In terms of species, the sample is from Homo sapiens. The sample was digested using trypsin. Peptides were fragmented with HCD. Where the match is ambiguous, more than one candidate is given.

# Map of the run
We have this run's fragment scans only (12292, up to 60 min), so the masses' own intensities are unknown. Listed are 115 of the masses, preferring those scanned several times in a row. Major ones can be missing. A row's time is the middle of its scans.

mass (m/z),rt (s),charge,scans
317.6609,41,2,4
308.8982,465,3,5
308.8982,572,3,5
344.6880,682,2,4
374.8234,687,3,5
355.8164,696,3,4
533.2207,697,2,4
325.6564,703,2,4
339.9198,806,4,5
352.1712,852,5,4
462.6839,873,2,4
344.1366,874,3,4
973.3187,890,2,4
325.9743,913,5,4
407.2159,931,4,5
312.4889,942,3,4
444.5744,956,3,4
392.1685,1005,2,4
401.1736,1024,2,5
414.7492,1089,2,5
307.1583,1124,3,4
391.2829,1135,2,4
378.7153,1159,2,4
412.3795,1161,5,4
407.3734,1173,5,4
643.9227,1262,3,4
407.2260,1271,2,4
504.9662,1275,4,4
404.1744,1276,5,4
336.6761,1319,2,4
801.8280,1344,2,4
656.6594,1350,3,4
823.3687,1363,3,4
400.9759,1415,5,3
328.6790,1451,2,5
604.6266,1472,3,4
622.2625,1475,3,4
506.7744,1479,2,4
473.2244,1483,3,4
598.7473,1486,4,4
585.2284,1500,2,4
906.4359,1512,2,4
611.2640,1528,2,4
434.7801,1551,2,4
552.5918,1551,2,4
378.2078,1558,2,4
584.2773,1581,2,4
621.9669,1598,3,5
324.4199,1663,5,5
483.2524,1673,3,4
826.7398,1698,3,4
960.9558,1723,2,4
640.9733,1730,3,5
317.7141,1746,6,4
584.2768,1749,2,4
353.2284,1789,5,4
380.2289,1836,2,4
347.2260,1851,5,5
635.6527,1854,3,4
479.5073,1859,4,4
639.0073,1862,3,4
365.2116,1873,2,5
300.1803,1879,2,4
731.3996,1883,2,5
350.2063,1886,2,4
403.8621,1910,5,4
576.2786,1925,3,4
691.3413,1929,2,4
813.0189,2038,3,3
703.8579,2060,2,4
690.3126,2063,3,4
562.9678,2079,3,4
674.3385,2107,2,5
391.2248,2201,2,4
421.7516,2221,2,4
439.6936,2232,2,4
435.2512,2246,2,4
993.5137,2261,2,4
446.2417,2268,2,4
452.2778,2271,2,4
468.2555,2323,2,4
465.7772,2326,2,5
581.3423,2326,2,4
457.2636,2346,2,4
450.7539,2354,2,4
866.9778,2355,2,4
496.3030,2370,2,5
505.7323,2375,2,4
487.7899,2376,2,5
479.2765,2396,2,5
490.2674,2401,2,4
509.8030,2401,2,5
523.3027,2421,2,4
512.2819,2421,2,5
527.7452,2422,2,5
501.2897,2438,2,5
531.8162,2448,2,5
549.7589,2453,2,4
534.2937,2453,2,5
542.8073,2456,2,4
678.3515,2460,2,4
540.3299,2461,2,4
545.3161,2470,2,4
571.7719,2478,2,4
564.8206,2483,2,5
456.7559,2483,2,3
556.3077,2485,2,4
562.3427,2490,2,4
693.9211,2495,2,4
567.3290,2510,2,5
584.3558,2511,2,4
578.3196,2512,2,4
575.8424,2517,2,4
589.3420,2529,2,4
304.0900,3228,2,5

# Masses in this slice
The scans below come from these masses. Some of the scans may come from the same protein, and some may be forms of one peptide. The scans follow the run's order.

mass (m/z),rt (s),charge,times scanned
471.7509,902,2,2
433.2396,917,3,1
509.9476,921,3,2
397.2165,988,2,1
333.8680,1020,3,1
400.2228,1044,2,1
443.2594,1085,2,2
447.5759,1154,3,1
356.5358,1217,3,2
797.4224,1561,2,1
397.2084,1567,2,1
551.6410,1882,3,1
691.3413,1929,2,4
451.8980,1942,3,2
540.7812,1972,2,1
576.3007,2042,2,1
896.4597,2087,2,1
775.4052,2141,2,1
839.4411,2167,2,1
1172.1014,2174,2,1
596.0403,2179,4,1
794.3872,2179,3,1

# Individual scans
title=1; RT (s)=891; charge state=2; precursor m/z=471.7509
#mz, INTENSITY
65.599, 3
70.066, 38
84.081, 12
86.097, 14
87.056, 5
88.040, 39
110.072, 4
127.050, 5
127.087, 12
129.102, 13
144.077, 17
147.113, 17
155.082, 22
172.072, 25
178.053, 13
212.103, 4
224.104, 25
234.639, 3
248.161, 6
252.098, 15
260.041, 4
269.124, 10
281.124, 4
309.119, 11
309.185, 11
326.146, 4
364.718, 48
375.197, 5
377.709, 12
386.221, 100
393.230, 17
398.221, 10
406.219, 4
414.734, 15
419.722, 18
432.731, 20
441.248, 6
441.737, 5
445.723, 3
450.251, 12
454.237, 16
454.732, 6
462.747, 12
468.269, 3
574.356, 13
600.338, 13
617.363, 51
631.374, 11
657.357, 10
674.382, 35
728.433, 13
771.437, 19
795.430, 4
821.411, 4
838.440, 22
Best candidate: NGPGPTK(+43.01)TK
Chance of being right: 85%
Annotation: Imm-P at 70.066 | Imm-K-NH3 at 84.081 | a1 at 87.056 | int GP-CO at 127.087 | y1-H2O at 129.102 | a2 at 144.077 | y1 at 147.113 | int GP at 155.082 | b2 at 172.072 | int GPG at 212.103 | y2 at 248.161 | b3-NH3 at 252.098 | b3 at 269.124 | b4-NH3 at 309.119 | y5++ at 309.185 | b4 at 326.146 | y7-NH3++ at 377.709 | y7++ at 386.221 | y8-NH3++ at 406.219 | y8++ at 414.734 | parent-H2O++ at 462.747 | y5-NH3 at 600.338 | y5 at 617.363 | y6-NH3 at 657.357 | y6 at 674.382 | y7 at 771.437

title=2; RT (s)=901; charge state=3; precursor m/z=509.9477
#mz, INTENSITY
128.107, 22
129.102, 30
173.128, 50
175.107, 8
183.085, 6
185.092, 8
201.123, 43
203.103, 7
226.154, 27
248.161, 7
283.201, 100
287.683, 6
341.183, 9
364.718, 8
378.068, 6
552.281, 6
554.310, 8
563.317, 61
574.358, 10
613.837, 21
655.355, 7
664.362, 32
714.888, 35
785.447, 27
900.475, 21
Best candidate: VTTTPKN(+0.98)GPGPTKTK
Chance of being right: 99%
Annotation: y1-H2O at 129.102 | a2 at 173.128 | int TT-CO at 175.107 | int TT-H2O at 185.092 | b2 at 201.123 | int TT at 203.103 | int PK at 226.154 | y2 at 248.161 | y5++ at 287.683 | int PKN(+0.98) at 341.183 | y7++ at 364.718 | y11-H2O++ at 554.310 | y11++ at 563.317 | y5 at 574.358 | y12++ at 613.837 | y13-H2O++ at 655.355 | y13++ at 664.362 | y14++ at 714.888 | y8 at 785.447 | y9 at 900.475

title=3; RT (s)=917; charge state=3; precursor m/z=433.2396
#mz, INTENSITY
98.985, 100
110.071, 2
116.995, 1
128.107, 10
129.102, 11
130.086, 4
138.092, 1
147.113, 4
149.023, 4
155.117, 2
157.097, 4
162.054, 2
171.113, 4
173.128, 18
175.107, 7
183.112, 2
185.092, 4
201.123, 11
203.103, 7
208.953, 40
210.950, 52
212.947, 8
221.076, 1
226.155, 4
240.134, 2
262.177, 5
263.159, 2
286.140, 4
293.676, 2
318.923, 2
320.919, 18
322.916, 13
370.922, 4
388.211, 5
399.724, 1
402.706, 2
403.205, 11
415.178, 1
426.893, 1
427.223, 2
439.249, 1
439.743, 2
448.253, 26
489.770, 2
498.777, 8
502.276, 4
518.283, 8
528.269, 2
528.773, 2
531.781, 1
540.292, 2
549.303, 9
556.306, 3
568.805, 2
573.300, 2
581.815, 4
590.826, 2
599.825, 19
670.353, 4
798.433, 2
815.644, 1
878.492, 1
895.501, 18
Relative to scan 2, the neutral mass is about 230.12 Da lighter. The peaks in common include that scan's b2. Shifted by that mass, divided by the ion's charge: that scan's y9 to 670.353 (y7 here), y11++ to 448.253 (y9++ here), y12++ to 498.777 (y10++ here), y13++ to 549.303 (y11++ here), y14++ to 599.825 (y12++ here).
Best candidate: VTTTPKNGPGPTK
Chance of being right: 99%
Annotation: y1-H2O at 129.102 | y1-NH3 at 130.086 | y1 at 147.113 | a2 at 173.128 | b2-H2O at 183.112 | b2 at 201.123 | y8++ at 399.724 | y9-H2O++ at 439.249 | b9-H2O++ at 439.743 | y9++ at 448.253 | y10-H2O++ at 489.770 | y10++ at 498.777 | y11-H2O++ at 540.292 | y11++ at 549.303 | y6 at 556.306 | y12-H2O++ at 590.826 | y12++ at 599.825 | y7 at 670.353 | y9 at 895.501

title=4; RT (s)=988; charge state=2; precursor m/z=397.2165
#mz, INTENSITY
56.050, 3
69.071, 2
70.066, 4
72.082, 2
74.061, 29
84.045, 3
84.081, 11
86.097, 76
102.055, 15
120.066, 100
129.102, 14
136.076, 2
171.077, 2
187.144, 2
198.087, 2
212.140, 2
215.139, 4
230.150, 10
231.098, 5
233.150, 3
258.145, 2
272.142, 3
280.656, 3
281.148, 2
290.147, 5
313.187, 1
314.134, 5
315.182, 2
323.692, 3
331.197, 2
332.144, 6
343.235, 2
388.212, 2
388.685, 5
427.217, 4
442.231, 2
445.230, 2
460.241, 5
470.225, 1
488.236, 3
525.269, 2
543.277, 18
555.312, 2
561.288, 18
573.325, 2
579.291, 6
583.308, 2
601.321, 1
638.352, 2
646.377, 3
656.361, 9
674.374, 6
Best candidate: TKTETIT
Chance of being right: 98%
Annotation: a1 at 74.061 | Imm-E-H2O at 84.045 | Imm-K-NH3 at 84.081 | Imm-L/I at 86.097 | y1-H2O at 102.055 | y1 at 120.066 | b2-H2O at 212.140 | y2-H2O at 215.139 | b2 at 230.150 | int TE at 231.098 | y2 at 233.150 | b5-H2O++ at 272.142 | b5++ at 281.148 | b3-H2O at 313.187 | int TET-H2O at 314.134 | b3 at 331.197 | int TET at 332.144 | parent-H2O++ at 388.212 | b4-H2O at 442.231 | y4-H2O at 445.230 | b4 at 460.241 | b5-H2O at 543.277 | b5 at 561.288 | a6 at 646.377 | b6-H2O at 656.361 | b6 at 674.374

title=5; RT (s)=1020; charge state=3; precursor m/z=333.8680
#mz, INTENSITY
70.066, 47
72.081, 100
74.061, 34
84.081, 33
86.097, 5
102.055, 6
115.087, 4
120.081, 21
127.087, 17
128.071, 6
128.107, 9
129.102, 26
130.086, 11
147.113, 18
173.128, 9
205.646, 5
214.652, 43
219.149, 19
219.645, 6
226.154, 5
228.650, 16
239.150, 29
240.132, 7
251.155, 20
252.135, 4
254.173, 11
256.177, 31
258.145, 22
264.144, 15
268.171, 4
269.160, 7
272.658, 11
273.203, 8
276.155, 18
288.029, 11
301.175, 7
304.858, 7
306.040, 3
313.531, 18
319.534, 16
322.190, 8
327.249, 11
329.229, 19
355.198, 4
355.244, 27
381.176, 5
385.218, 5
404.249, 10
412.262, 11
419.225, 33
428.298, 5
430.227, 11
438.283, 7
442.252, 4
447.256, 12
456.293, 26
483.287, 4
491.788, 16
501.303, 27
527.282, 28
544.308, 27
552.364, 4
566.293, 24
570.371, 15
Best candidate: VRVTPK(+43.01)EK
Chance of being right: 90%
Annotation: Imm-P at 70.066 | Imm-V at 72.081 | y1++ at 74.061 | Imm-K-NH3 at 84.081 | Imm-E at 102.055 | b2-NH3++ at 120.081 | y1-H2O at 129.102 | y1-NH3 at 130.086 | y1 at 147.113 | b4-H2O++ at 219.645 | b4++ at 228.650 | b2-NH3 at 239.150 | b2 at 256.177 | y2-H2O at 258.145 | y4-NH3++ at 264.144 | b5-H2O++ at 268.171 | int PK(+43.01) at 269.160 | y4++ at 272.658 | y2 at 276.155 | a3 at 327.249 | b3 at 355.244 | a4 at 428.298 | y3-NH3 at 430.227 | b4-H2O at 438.283 | y7-NH3++ at 442.252 | y3 at 447.256 | b4 at 456.293 | y4-NH3 at 527.282 | y4 at 544.308

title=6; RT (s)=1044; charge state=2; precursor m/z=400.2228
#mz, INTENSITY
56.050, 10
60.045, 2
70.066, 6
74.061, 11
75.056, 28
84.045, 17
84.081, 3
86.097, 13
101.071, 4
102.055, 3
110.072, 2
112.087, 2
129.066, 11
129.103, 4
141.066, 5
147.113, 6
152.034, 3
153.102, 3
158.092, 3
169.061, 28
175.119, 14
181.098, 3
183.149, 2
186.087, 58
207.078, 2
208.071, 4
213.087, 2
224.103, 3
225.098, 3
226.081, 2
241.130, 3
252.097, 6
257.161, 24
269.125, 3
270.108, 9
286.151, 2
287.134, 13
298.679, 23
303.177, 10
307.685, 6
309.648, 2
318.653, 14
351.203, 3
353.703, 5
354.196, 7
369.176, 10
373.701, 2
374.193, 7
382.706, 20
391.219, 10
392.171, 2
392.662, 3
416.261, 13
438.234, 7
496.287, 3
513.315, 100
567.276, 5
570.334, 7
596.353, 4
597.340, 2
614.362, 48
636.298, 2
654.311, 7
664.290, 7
Best candidate: GQTPIQR
Chance of being right: 99%
Annotation: Imm-P at 70.066 | Imm-T at 74.061 | Imm-Q-NH3 at 84.045 | Imm-L/I at 86.097 | Imm-Q at 101.071 | Imm-R-NH3 at 112.087 | a2 at 158.092 | b2-NH3 at 169.061 | y1 at 175.119 | b2 at 186.087 | y4++ at 257.161 | b3-H2O at 269.125 | b3-NH3 at 270.108 | y2-NH3 at 286.151 | b3 at 287.134 | y5-H2O++ at 298.679 | y2 at 303.177 | y5++ at 307.685 | parent-H2O++ at 391.219 | y3 at 416.261 | y4-NH3 at 496.287 | y4 at 513.315 | y5-H2O at 596.353 | y5-NH3 at 597.340 | y5 at 614.362

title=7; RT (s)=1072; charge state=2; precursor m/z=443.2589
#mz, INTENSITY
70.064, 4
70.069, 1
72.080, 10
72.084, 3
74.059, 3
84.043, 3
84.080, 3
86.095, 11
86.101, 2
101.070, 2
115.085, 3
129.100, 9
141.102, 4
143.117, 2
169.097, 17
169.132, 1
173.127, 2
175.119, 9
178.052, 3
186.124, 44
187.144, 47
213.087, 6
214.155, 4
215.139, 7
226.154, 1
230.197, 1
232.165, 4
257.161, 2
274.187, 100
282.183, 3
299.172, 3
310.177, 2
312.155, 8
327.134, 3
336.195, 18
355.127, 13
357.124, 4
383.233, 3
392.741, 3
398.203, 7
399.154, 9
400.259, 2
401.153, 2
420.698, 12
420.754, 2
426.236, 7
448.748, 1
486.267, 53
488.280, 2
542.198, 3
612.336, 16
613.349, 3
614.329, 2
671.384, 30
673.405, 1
Best candidate: TIK(+57.02)PDVR
Chance of being right: 90%
Annotation: Imm-P at 70.064 | Imm-V at 72.080 | a1 at 74.059 | Imm-L/I at 86.095 | y1 at 175.119 | a2 at 187.144 | int PD at 213.087 | b2 at 215.139 | y2-NH3 at 257.161 | y2 at 274.187 | int PDV at 312.155 | y5++ at 336.195 | b3-NH3 at 383.233 | y6++ at 392.741 | int K(+57.02)PD at 398.203 | b3 at 400.259 | y4 at 486.267 | b5 at 612.336 | y5 at 671.384

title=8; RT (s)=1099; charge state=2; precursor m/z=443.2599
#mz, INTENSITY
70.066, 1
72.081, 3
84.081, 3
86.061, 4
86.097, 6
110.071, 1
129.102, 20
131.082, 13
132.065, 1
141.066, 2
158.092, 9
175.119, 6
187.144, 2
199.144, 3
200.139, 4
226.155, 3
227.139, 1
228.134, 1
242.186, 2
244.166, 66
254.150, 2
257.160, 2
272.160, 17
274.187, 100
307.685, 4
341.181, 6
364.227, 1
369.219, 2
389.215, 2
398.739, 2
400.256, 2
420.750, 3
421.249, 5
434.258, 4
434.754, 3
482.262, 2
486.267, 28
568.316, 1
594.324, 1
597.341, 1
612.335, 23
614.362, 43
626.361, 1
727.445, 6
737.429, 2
Same precursor as scan 7 and at about the same time. A modification may sit on another residue here, which would move the fragments between the two sites. Shared peaks include scan 7's b3, b5, y1, y2 and y4.
Best candidate: (+57.02)-TIKPDVR
Chance of being right: 80%
Annotation: Imm-P at 70.066 | Imm-V at 72.081 | Imm-K-NH3 at 84.081 | Imm-L/I at 86.097 | a1 at 131.082 | y1-NH3 at 158.092 | y1 at 175.119 | int KP at 226.155 | int IK at 242.186 | a2 at 244.166 | b2-H2O at 254.150 | y2-NH3 at 257.160 | b2 at 272.160 | y2 at 274.187 | y5++ at 307.685 | int KPD at 341.181 | y6++ at 364.227 | y3 at 389.215 | b3 at 400.256 | parent-H2O++ at 434.258 | y4 at 486.267 | b5-H2O at 594.324 | y5-NH3 at 597.341 | b5 at 612.335 | y5 at 614.362 | y6 at 727.445

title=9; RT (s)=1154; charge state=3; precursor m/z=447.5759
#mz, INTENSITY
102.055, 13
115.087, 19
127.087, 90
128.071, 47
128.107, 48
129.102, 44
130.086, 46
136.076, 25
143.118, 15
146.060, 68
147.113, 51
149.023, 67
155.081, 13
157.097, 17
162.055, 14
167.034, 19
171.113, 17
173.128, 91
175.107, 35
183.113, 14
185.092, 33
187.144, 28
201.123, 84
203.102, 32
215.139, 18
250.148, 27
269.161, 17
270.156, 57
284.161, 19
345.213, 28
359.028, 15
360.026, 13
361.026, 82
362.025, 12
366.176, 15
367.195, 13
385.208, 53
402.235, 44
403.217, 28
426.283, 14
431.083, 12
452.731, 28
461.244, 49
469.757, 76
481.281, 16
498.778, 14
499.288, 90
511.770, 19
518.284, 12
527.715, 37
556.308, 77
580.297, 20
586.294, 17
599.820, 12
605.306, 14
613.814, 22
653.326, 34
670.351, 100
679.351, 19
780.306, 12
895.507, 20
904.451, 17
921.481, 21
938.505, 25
Relative to scan 3, the neutral mass is about 43.01 Da heavier. The peaks in common include that scan's b2, y1, y6 and y7. Shifted by that mass, divided by the ion's charge: that scan's y9 to 938.505, y9++ to 469.757.
Best candidate: VTTTPK(+43.01)NGPGPTK
Chance of being right: 90%
Annotation: int GP-CO at 127.087 | y1-H2O at 129.102 | y1-NH3 at 130.086 | y1 at 147.113 | int GP at 155.081 | a2 at 173.128 | int TT-CO at 175.107 | b2-H2O at 183.113 | int TT-H2O at 185.092 | b2 at 201.123 | int TT at 203.102 | y5++ at 250.148 | int PK(+43.01) at 269.161 | b3-H2O at 284.161 | y3 at 345.213 | b4-H2O at 385.208 | y4 at 402.235 | b4 at 403.217 | b9-H2O++ at 461.244 | y9++ at 469.757 | y5-H2O at 481.281 | y5 at 499.288 | y10-NH3++ at 511.770 | y6 at 556.308 | y7-NH3 at 653.326 | y7 at 670.351 | b9-H2O at 921.481 | y9 at 938.505

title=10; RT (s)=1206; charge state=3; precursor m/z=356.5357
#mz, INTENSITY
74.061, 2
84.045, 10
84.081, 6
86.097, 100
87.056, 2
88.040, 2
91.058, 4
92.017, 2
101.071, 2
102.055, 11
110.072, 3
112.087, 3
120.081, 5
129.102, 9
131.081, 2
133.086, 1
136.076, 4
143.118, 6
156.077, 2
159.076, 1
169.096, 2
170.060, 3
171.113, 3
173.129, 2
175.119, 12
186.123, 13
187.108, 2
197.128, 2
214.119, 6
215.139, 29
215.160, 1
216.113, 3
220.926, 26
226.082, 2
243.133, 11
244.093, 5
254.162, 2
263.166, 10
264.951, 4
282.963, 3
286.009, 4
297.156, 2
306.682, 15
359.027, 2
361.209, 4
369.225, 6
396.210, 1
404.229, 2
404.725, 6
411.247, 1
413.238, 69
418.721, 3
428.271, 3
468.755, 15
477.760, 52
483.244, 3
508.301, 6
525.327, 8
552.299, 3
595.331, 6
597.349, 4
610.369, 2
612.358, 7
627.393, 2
Best candidate: LENVSPPRR
Chance of being right: 99%
Annotation: Imm-E-H2O at 84.045 | Imm-L/I at 86.097 | Imm-N at 87.056 | Imm-E at 102.055 | Imm-R-NH3 at 112.087 | int VS-H2O at 169.096 | y1 at 175.119 | int NV-CO at 186.123 | int VS at 187.108 | int NV at 214.119 | a2 at 215.139 | int EN-H2O at 226.082 | b2 at 243.133 | int EN at 244.093 | int PR at 254.162 | y4++ at 263.166 | y5++ at 306.682 | y7-H2O++ at 404.229 | y7-NH3++ at 404.725 | y3-NH3 at 411.247 | y7++ at 413.238 | y3 at 428.271 | y8-H2O++ at 468.755 | y8++ at 477.760 | y4-NH3 at 508.301 | y4 at 525.327 | y5-NH3 at 595.331 | y5 at 612.358

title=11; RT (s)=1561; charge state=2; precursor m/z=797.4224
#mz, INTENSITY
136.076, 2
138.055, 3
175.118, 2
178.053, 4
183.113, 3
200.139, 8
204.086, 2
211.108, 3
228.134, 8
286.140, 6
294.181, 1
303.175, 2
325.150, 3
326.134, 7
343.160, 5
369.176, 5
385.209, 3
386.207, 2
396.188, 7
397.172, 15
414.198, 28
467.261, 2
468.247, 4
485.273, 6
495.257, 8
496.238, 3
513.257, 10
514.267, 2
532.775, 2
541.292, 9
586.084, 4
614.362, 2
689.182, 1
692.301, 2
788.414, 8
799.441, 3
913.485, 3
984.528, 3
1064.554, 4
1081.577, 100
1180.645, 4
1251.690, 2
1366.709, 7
Against scan 6, the neutral mass is about 794.40 Da heavier. The peaks in common include that scan's y1, y2 and y5.
Best candidate: QVDAVPANGQTPIQR
Chance of being right: 99%
Annotation: y1 at 175.118 | a2 at 200.139 | b2-NH3 at 211.108 | b2 at 228.134 | int VDA at 286.140 | y2 at 303.175 | b3-H2O at 325.150 | b3-NH3 at 326.134 | b3 at 343.160 | int VDAV at 385.209 | a4 at 386.207 | b4-H2O at 396.188 | b4-NH3 at 397.172 | b4 at 414.198 | b5-H2O at 495.257 | b5-NH3 at 496.238 | y10-NH3++ at 532.775 | y10++ at 541.292 | y5 at 614.362 | parent-H2O++ at 788.414 | y7 at 799.441 | y8 at 913.485 | y9 at 984.528 | y10-NH3 at 1064.554 | y10 at 1081.577 | y11 at 1180.645 | y12 at 1251.690 | y13 at 1366.709

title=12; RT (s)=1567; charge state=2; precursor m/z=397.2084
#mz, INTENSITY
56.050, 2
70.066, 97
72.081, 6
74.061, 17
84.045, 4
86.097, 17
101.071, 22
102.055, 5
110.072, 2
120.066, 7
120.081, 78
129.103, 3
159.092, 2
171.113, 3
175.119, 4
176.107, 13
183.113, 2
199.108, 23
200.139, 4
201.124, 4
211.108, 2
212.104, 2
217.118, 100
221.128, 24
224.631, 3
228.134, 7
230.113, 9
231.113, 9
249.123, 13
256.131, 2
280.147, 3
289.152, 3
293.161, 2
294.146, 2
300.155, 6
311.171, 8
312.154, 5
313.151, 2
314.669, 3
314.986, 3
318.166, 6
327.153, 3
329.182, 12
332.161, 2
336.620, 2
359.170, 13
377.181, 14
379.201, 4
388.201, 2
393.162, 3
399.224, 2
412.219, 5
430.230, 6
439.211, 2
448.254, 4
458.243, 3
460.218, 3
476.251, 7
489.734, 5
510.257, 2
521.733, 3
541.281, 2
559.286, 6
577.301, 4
Best candidate: FTQVTPT
Chance of being right: 95%
Annotation: Imm-P at 70.066 | Imm-V at 72.081 | Imm-T at 74.061 | Imm-Q-NH3 at 84.045 | Imm-Q at 101.071 | y1-H2O at 102.055 | y1 at 120.066 | Imm-F at 120.081 | int VT-H2O at 183.113 | y2-H2O at 199.108 | int QV-CO at 200.139 | int VT at 201.124 | int TQ-H2O at 212.104 | y2 at 217.118 | a2 at 221.128 | int QV at 228.134 | int TQ at 230.113 | b2-H2O at 231.113 | b2 at 249.123 | y3-H2O at 300.155 | int TQV-H2O at 311.171 | y3 at 318.166 | int TQV at 329.182 | b3-H2O at 359.170 | b3 at 377.181 | parent-H2O++ at 388.201 | y4-H2O at 399.224 | int TQVT at 430.230 | a4 at 448.254 | b4-H2O at 458.243 | b4 at 476.251 | b5-H2O at 559.286 | b5 at 577.301

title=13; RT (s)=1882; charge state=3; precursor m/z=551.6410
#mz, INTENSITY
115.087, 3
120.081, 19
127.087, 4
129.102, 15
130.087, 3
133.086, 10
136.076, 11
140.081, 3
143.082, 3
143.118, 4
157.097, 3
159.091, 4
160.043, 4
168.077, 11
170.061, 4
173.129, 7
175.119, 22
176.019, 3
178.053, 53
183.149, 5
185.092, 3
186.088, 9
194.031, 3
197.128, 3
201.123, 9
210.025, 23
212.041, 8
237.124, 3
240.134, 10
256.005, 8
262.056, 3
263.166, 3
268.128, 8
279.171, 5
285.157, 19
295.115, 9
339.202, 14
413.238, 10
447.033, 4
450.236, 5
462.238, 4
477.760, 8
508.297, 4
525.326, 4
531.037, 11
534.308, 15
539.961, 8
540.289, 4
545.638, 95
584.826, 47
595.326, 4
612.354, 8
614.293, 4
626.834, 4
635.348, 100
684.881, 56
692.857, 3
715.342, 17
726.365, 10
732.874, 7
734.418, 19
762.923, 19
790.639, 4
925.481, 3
Relative to scan 10, this peptide measures about 585.32 Da heavier. Recurring here: that scan's y1, y4, y4++, y5, y7++ and y8++.
Best candidate: QGVVTTLENVSPPRR
Chance of being right: 99%
Annotation: int GV-CO at 129.102 | int GV at 157.097 | b2-H2O at 168.077 | int VT-CO at 173.129 | y1 at 175.119 | int SP at 185.092 | b2 at 186.088 | int VT at 201.123 | y4++ at 263.166 | b3-NH3 at 268.128 | b3 at 285.157 | y7++ at 413.238 | y8++ at 477.760 | y4-NH3 at 508.297 | y4 at 525.326 | y9++ at 534.308 | parent-H2O+++ at 545.638 | y10++ at 584.826 | y5-NH3 at 595.326 | y5 at 612.354 | y11-NH3++ at 626.834 | y11++ at 635.348 | y12++ at 684.881 | y13++ at 734.418 | y14++ at 762.923

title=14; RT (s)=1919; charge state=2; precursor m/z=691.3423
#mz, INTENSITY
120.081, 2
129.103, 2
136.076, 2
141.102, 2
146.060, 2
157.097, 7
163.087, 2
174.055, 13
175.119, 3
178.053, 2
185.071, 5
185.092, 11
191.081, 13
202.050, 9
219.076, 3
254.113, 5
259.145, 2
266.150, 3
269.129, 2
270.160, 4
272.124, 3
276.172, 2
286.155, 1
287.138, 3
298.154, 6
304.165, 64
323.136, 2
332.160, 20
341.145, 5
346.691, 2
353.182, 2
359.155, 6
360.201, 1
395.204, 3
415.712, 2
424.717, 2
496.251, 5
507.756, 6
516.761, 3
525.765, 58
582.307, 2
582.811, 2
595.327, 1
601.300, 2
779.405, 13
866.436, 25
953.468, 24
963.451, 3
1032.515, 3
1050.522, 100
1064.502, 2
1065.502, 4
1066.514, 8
Best candidate: W(+31.99)LPSSSPVTGYR
Chance of being right: 90%
Annotation: Imm-Y at 136.076 | int PS-CO at 157.097 | y1 at 175.119 | int PS at 185.092 | a1 at 191.081 | int PSS-H2O at 254.113 | int PSS at 272.124 | a2 at 304.165 | b2 at 332.160 | y6++ at 346.691 | int PSSS at 359.155 | y3 at 395.204 | y8-H2O++ at 424.717 | y4 at 496.251 | y10-H2O++ at 516.761 | y10++ at 525.765 | y11++ at 582.307 | y11++ isotope at 582.811 | y7 at 779.405 | y8 at 866.436 | y9 at 953.468 | y10-H2O at 1032.515 | y10 at 1050.522

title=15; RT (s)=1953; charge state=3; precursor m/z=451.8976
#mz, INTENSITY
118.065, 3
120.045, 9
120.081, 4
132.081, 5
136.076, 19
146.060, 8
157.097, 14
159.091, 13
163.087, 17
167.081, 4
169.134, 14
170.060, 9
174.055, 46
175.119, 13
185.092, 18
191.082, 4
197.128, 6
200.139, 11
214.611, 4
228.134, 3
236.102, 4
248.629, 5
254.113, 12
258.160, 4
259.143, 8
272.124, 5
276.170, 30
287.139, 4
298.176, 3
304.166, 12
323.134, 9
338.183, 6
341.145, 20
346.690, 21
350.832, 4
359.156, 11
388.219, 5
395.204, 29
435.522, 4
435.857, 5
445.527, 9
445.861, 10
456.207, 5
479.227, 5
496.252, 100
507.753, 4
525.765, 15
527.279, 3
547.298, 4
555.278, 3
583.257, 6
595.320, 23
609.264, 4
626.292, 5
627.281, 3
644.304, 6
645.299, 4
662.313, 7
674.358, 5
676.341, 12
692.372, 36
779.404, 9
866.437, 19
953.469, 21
Against scan 14, this peptide measures about 28.00 Da lighter. Shared peaks include that scan's y1, y3, y4, y6++, y7, y8, y9 and y10++. Moved by the same mass: scan 14's b2 to 304.166.
Best candidate: W(+3.99)LPSSSPVTGYR
Chance of being right: 90%
Annotation: Imm-Y at 136.076 | int PS-CO at 157.097 | Imm-W at 159.091 | a1 at 163.087 | int PS-H2O at 167.081 | int PV-CO at 169.134 | y1 at 175.119 | int PS at 185.092 | int PV at 197.128 | y4++ at 248.629 | int PSS-H2O at 254.113 | int PSS at 272.124 | a2 at 276.170 | int LPS at 298.176 | b2 at 304.166 | y2 at 338.183 | y6++ at 346.690 | int PSSS at 359.156 | y3 at 395.204 | int PSSSP at 456.207 | y4-NH3 at 479.227 | y4 at 496.252 | y10++ at 525.765 | int PSSSPV at 555.278 | y5 at 595.320 | b6-H2O at 644.304 | b6 at 662.313 | y6-H2O at 674.358 | y6 at 692.372 | y7 at 779.404 | y8 at 866.437 | y9 at 953.469

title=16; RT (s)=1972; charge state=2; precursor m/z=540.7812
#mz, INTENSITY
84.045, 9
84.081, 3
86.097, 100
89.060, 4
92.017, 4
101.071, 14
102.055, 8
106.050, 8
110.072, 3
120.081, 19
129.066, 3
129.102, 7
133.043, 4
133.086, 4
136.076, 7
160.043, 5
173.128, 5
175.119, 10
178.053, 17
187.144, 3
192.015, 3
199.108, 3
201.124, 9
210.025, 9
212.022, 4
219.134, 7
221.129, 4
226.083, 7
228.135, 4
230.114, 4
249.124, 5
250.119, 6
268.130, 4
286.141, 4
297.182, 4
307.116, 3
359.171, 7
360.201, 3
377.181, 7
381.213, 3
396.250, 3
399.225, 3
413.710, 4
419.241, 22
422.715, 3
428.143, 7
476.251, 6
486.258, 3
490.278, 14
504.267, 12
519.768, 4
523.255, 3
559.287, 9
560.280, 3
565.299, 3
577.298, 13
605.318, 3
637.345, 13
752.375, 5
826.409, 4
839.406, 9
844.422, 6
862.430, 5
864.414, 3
Compared with scan 12, the neutral mass is about 287.15 Da heavier. The peaks in common include that scan's b2, b3, b4 and b5. Shifted by that mass: scan 12's y2 to 504.267 (y5 here), y3 to 605.318 (y6 here).
Best candidate: FTQVTPTSLS
Chance of being right: 99%
Annotation: Imm-Q-NH3 at 84.045 | Imm-L/I at 86.097 | Imm-Q at 101.071 | y1 at 106.050 | Imm-F at 120.081 | int TP at 199.108 | y2-H2O at 201.124 | y2 at 219.134 | a2 at 221.129 | int QV at 228.135 | int TQ at 230.114 | b2 at 249.124 | int PTS-H2O at 268.130 | int PTS at 286.141 | b3-H2O at 359.171 | b3 at 377.181 | int VTPT at 399.225 | b4 at 476.251 | y5-H2O at 486.258 | y5 at 504.267 | b5-H2O at 559.287 | b5 at 577.298 | y6 at 605.318 | b8-H2O at 844.422 | b8 at 862.430

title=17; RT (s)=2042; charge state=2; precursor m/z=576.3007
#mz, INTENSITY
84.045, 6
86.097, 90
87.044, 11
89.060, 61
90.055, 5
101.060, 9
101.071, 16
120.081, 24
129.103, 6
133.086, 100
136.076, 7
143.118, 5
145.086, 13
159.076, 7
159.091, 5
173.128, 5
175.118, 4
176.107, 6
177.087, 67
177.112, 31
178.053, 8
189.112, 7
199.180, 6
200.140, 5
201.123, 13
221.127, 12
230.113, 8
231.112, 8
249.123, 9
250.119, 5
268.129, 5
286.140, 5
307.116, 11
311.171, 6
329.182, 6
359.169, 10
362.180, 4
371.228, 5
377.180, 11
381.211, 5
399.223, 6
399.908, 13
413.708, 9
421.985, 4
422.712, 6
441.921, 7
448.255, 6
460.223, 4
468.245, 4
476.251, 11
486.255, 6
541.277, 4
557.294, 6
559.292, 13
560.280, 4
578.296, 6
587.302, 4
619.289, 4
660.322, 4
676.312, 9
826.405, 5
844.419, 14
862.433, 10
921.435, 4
Relative to scan 16, this peptide measures about 71.04 Da heavier. Shared peaks include scan 16's b2, b3, b4 and b8. Shifted by that mass: scan 16's y1 to 177.087 (y2 here).
Best candidate: FTQVTPTSLSA
Chance of being right: 99%
Annotation: Imm-Q-NH3 at 84.045 | Imm-L/I at 86.097 | y1 at 90.055 | Imm-Q at 101.071 | Imm-F at 120.081 | y2-H2O at 159.076 | y2 at 177.087 | a2 at 221.127 | b2-H2O at 231.112 | b2 at 249.123 | int PTS-H2O at 268.129 | int PTS at 286.140 | int TQV-H2O at 311.171 | int TQV at 329.182 | b3-H2O at 359.169 | b3 at 377.180 | int VTPT at 399.223 | a4 at 448.255 | b4 at 476.251 | int PTSLS at 486.255 | y6-H2O at 557.294 | b5-H2O at 559.292 | b8-H2O at 844.419 | b8 at 862.433

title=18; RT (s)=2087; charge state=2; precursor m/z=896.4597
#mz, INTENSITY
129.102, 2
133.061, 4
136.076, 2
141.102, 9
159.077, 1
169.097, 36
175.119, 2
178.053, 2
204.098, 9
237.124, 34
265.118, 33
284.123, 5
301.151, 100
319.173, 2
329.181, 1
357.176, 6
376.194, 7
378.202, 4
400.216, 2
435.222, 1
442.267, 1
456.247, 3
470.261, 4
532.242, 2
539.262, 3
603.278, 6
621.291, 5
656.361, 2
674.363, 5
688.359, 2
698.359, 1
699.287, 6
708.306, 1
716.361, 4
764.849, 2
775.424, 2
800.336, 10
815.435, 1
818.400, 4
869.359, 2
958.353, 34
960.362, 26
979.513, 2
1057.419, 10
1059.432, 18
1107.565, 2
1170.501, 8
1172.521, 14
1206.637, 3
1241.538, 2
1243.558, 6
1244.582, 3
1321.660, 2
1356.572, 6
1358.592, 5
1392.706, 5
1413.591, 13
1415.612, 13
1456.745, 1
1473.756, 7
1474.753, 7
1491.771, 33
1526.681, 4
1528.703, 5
Best candidate: TKTETITGFQVDAVPAN
Chance of being right: 99%
Annotation: y1 at 133.061 | y2 at 204.098 | y3-NH3 at 284.123 | y3 at 301.151 | y4 at 400.216 | b6-H2O at 656.361 | b6 at 674.363 | b7 at 775.424 | b9 at 979.513 | b10 at 1107.565 | b11 at 1206.637 | b12 at 1321.660 | b13 at 1392.706 | b14-H2O at 1473.756 | b14-NH3 at 1474.753 | b14 at 1491.771

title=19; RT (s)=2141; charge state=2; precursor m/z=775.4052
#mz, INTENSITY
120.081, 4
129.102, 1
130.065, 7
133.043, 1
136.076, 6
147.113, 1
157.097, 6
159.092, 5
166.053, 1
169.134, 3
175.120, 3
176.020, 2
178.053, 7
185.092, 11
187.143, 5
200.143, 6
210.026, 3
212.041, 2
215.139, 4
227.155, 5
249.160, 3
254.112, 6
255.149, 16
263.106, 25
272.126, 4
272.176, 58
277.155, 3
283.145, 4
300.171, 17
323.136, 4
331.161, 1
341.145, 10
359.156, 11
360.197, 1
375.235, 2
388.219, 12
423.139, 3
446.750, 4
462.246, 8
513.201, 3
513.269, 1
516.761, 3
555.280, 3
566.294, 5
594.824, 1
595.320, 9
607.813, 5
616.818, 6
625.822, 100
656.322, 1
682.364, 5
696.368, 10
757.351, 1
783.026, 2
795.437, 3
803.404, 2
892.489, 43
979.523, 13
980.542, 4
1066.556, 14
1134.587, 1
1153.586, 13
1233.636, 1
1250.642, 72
Best candidate: WLPSSSPVTGYRVT
Chance of being right: 99%
Annotation: Imm-Y at 136.076 | int PS-CO at 157.097 | Imm-W at 159.092 | int PS at 185.092 | int PSS-H2O at 254.112 | int PSS at 272.126 | a2 at 272.176 | b2 at 300.171 | int PSSS at 359.156 | y3 at 375.235 | y8++ at 446.750 | int PSSSPV at 555.280 | y5 at 595.320 | y12-H2O++ at 616.818 | y12++ at 625.822 | y13++ at 682.364 | y6 at 696.368 | y7 at 795.437 | y8 at 892.489 | y9 at 979.523 | y10 at 1066.556 | y11 at 1153.586 | y12 at 1250.642

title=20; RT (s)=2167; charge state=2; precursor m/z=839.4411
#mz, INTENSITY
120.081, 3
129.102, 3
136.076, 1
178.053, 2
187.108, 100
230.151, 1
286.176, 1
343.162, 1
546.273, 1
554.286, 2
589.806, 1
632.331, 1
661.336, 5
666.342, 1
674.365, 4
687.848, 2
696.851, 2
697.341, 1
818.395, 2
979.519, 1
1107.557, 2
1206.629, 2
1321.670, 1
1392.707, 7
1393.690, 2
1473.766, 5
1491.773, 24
Relative to scan 18, the neutral mass is about 114.04 Da lighter. Recurring here: that scan's b6, b9, b10, b11, b12, b13 and b14. Moved by the same mass: that scan's y3 to 187.108 (y2 here), y4 to 286.176 (y3 here).
Best candidate: TKTETITGFQVDAVPA
Chance of being right: 99%
Annotation: Imm-F at 120.081 | y2 at 187.108 | b2 at 230.151 | y3 at 286.176 | int QVD at 343.162 | b10++ at 554.286 | b12++ at 661.336 | b6 at 674.365 | b13-H2O++ at 687.848 | b13++ at 696.851 | b9 at 979.519 | b10 at 1107.557 | b11 at 1206.629 | b12 at 1321.670 | b13 at 1392.707 | b14-H2O at 1473.766 | b14 at 1491.773

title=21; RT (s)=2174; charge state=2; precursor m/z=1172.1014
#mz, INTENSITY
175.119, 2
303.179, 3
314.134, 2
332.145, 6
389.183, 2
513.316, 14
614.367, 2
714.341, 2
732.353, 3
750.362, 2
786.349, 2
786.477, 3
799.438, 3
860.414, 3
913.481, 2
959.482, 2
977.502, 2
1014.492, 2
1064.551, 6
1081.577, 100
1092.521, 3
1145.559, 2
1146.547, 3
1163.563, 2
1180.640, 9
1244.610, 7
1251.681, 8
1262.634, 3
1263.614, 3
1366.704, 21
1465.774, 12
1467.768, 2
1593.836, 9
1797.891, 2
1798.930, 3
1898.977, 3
Against scan 11, the neutral mass is about 749.36 Da heavier. Shared peaks include scan 11's y2, y5, y7, y8, y10, y11, y12 and y13. Moved by the same mass: scan 11's b2 to 977.502 (b9 here), b3 to 1092.521 (b10 here), b4 to 1163.563 (b11 here).
Best candidate: TETITGFQVDAVPANGQTPIQR
Chance of being right: 99%
Annotation: y1 at 175.119 | y2 at 303.179 | b3-H2O at 314.134 | b3 at 332.145 | y4 at 513.316 | y5 at 614.367 | b7-H2O at 732.353 | b7 at 750.362 | y7 at 799.438 | b8-H2O at 860.414 | y8 at 913.481 | b9-H2O at 959.482 | b9 at 977.502 | y10-NH3 at 1064.551 | y10 at 1081.577 | b10 at 1092.521 | b11-H2O at 1145.559 | b11-NH3 at 1146.547 | b11 at 1163.563 | y11 at 1180.640 | b12-H2O at 1244.610 | y12 at 1251.681 | b12 at 1262.634 | y13 at 1366.704 | y14 at 1465.774 | y15 at 1593.836 | y17 at 1797.891 | y18 at 1898.977

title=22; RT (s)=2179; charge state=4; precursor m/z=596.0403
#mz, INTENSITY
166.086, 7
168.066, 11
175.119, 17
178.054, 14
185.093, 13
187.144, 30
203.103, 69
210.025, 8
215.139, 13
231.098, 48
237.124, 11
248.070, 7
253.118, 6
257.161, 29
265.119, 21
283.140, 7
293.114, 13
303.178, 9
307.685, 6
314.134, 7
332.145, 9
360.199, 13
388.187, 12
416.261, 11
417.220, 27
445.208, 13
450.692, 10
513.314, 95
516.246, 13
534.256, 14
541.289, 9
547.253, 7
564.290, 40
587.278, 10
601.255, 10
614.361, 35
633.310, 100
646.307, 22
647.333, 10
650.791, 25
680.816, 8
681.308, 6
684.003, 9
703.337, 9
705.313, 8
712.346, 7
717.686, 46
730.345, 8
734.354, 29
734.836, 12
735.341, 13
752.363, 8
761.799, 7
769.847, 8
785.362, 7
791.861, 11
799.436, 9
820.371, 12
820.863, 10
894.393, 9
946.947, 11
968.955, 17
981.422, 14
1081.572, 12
Relative to scan 21, this peptide measures about 37.94 Da heavier. Shared peaks include that scan's b3, y1, y2, y4, y5, y7 and y10.
Best candidate: TETITGFQVDAVPANGQTPIQR with a calcium ion in place of two protons (+37.947 Da) (unlocalised)
Chance of being right: 90%
Annotation: y1 at 175.119 | a2 at 203.103 | b2 at 231.098 | y4++ at 257.161 | int PAN at 283.140 | y2 at 303.178 | y5++ at 307.685 | b3-H2O at 314.134 | b3 at 332.145 | y3 at 416.261 | y4 at 513.314 | y10++ at 541.289 | y5 at 614.361 | y14++ at 752.363 | y7 at 799.436 | y18++ at 968.955 | y10 at 1081.572

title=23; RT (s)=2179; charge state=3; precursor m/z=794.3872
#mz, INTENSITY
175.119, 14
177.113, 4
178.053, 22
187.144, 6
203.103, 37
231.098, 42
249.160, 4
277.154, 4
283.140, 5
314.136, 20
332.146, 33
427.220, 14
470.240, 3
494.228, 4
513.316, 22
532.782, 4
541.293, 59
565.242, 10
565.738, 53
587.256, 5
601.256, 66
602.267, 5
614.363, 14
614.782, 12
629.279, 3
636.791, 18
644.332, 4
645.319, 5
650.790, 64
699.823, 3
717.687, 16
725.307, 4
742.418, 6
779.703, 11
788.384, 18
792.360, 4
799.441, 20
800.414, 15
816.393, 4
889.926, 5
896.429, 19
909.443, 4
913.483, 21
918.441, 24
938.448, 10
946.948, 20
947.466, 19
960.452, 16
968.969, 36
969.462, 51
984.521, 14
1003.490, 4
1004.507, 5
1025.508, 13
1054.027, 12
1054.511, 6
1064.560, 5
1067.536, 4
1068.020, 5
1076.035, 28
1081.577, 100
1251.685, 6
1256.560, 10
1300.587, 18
Against scan 21, the neutral mass is about 37.95 Da heavier. Recurring here: that scan's b3, y1, y4, y5, y7, y8, y10 and y12. Shifted by that mass: scan 21's b12 to 1300.587.
Best candidate: TETITGFQVDAVPANGQTPIQR plus a potassium ion in place of a proton (+37.956 Da), site not determined
Chance of being right: 90%
Annotation: y1 at 175.119 | a2 at 203.103 | b2 at 231.098 | int PAN at 283.140 | b3-H2O at 314.136 | b3 at 332.146 | b4-H2O at 427.220 | y4 at 513.316 | y10-NH3++ at 532.782 | y10++ at 541.293 | y5 at 614.363 | y20+++ at 717.687 | y6 at 742.418 | parent-H2O+++ at 788.384 | y7 at 799.441 | y15++ at 816.393 | y16++ at 889.926 | y17-H2O++ at 909.443 | y8 at 913.483 | y17++ at 918.441 | y18++ at 968.969 | y18++ isotope at 969.462 | y9 at 984.521 | y19++ at 1025.508 | y10-NH3 at 1064.560 | y20-NH3++ at 1067.536 | y20++ at 1076.035 | y10 at 1081.577 | y12 at 1251.685 | b12 at 1300.587

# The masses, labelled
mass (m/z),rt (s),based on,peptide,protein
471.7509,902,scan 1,NGPGPTK(+43.01)TK,FN1
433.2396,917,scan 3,VTTTPKNGPGPTK,FN1
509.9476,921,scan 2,VTTTPKN(+0.98)GPGPTKTK,FN1
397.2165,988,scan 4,TKTETIT,FN1
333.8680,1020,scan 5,VRVTPK(+43.01)EK,FN1
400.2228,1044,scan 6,GQTPIQR,FN1
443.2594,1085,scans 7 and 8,TIK(+57.02)PDVR,FN1
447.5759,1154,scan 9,VTTTPK(+43.01)NGPGPTK,FN1
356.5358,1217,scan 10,LENVSPPRR,FN1
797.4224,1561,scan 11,QVDAVPANGQTPIQR,FN1
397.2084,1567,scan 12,FTQVTPT,FN1
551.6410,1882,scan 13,QGVVTTLENVSPPRR,FN1
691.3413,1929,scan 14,W(+31.99)LPSSSPVTGYR,FN1
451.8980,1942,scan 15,W(+3.99)LPSSSPVTGYR,FN1
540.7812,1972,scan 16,FTQVTPTSLS,FN1
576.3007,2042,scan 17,FTQVTPTSLSA,FN1
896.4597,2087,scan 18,TKTETITGFQVDAVPAN,FN1
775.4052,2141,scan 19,WLPSSSPVTGYRVT,FN1
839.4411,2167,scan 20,TKTETITGFQVDAVPA,FN1
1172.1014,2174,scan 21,TETITGFQVDAVPANGQTPIQR,FN1
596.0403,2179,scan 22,TETITGFQVDAVPANGQTPIQR with a calcium ion in place of two protons (+37.947 Da) (unlocalised),FN1
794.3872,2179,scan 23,TETITGFQVDAVPANGQTPIQR with a potassium ion in place of a proton (+37.956 Da) (unlocalised),FN1

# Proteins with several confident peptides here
- Scans 1, 2, 3, 4, 5, 6, 7, 9, 10, 11, 12, 13, 14, 15, 16, 17, 18, 19, 20, 21, 22 and 23: 18 peptides of Fibronectin (FN1, P02751). These scans cover residues 1653-1679, 1821-1831, 1845-1852, 1896-1910 and 1927-1957 of its 2477 residues. Scan 8 may belong here too.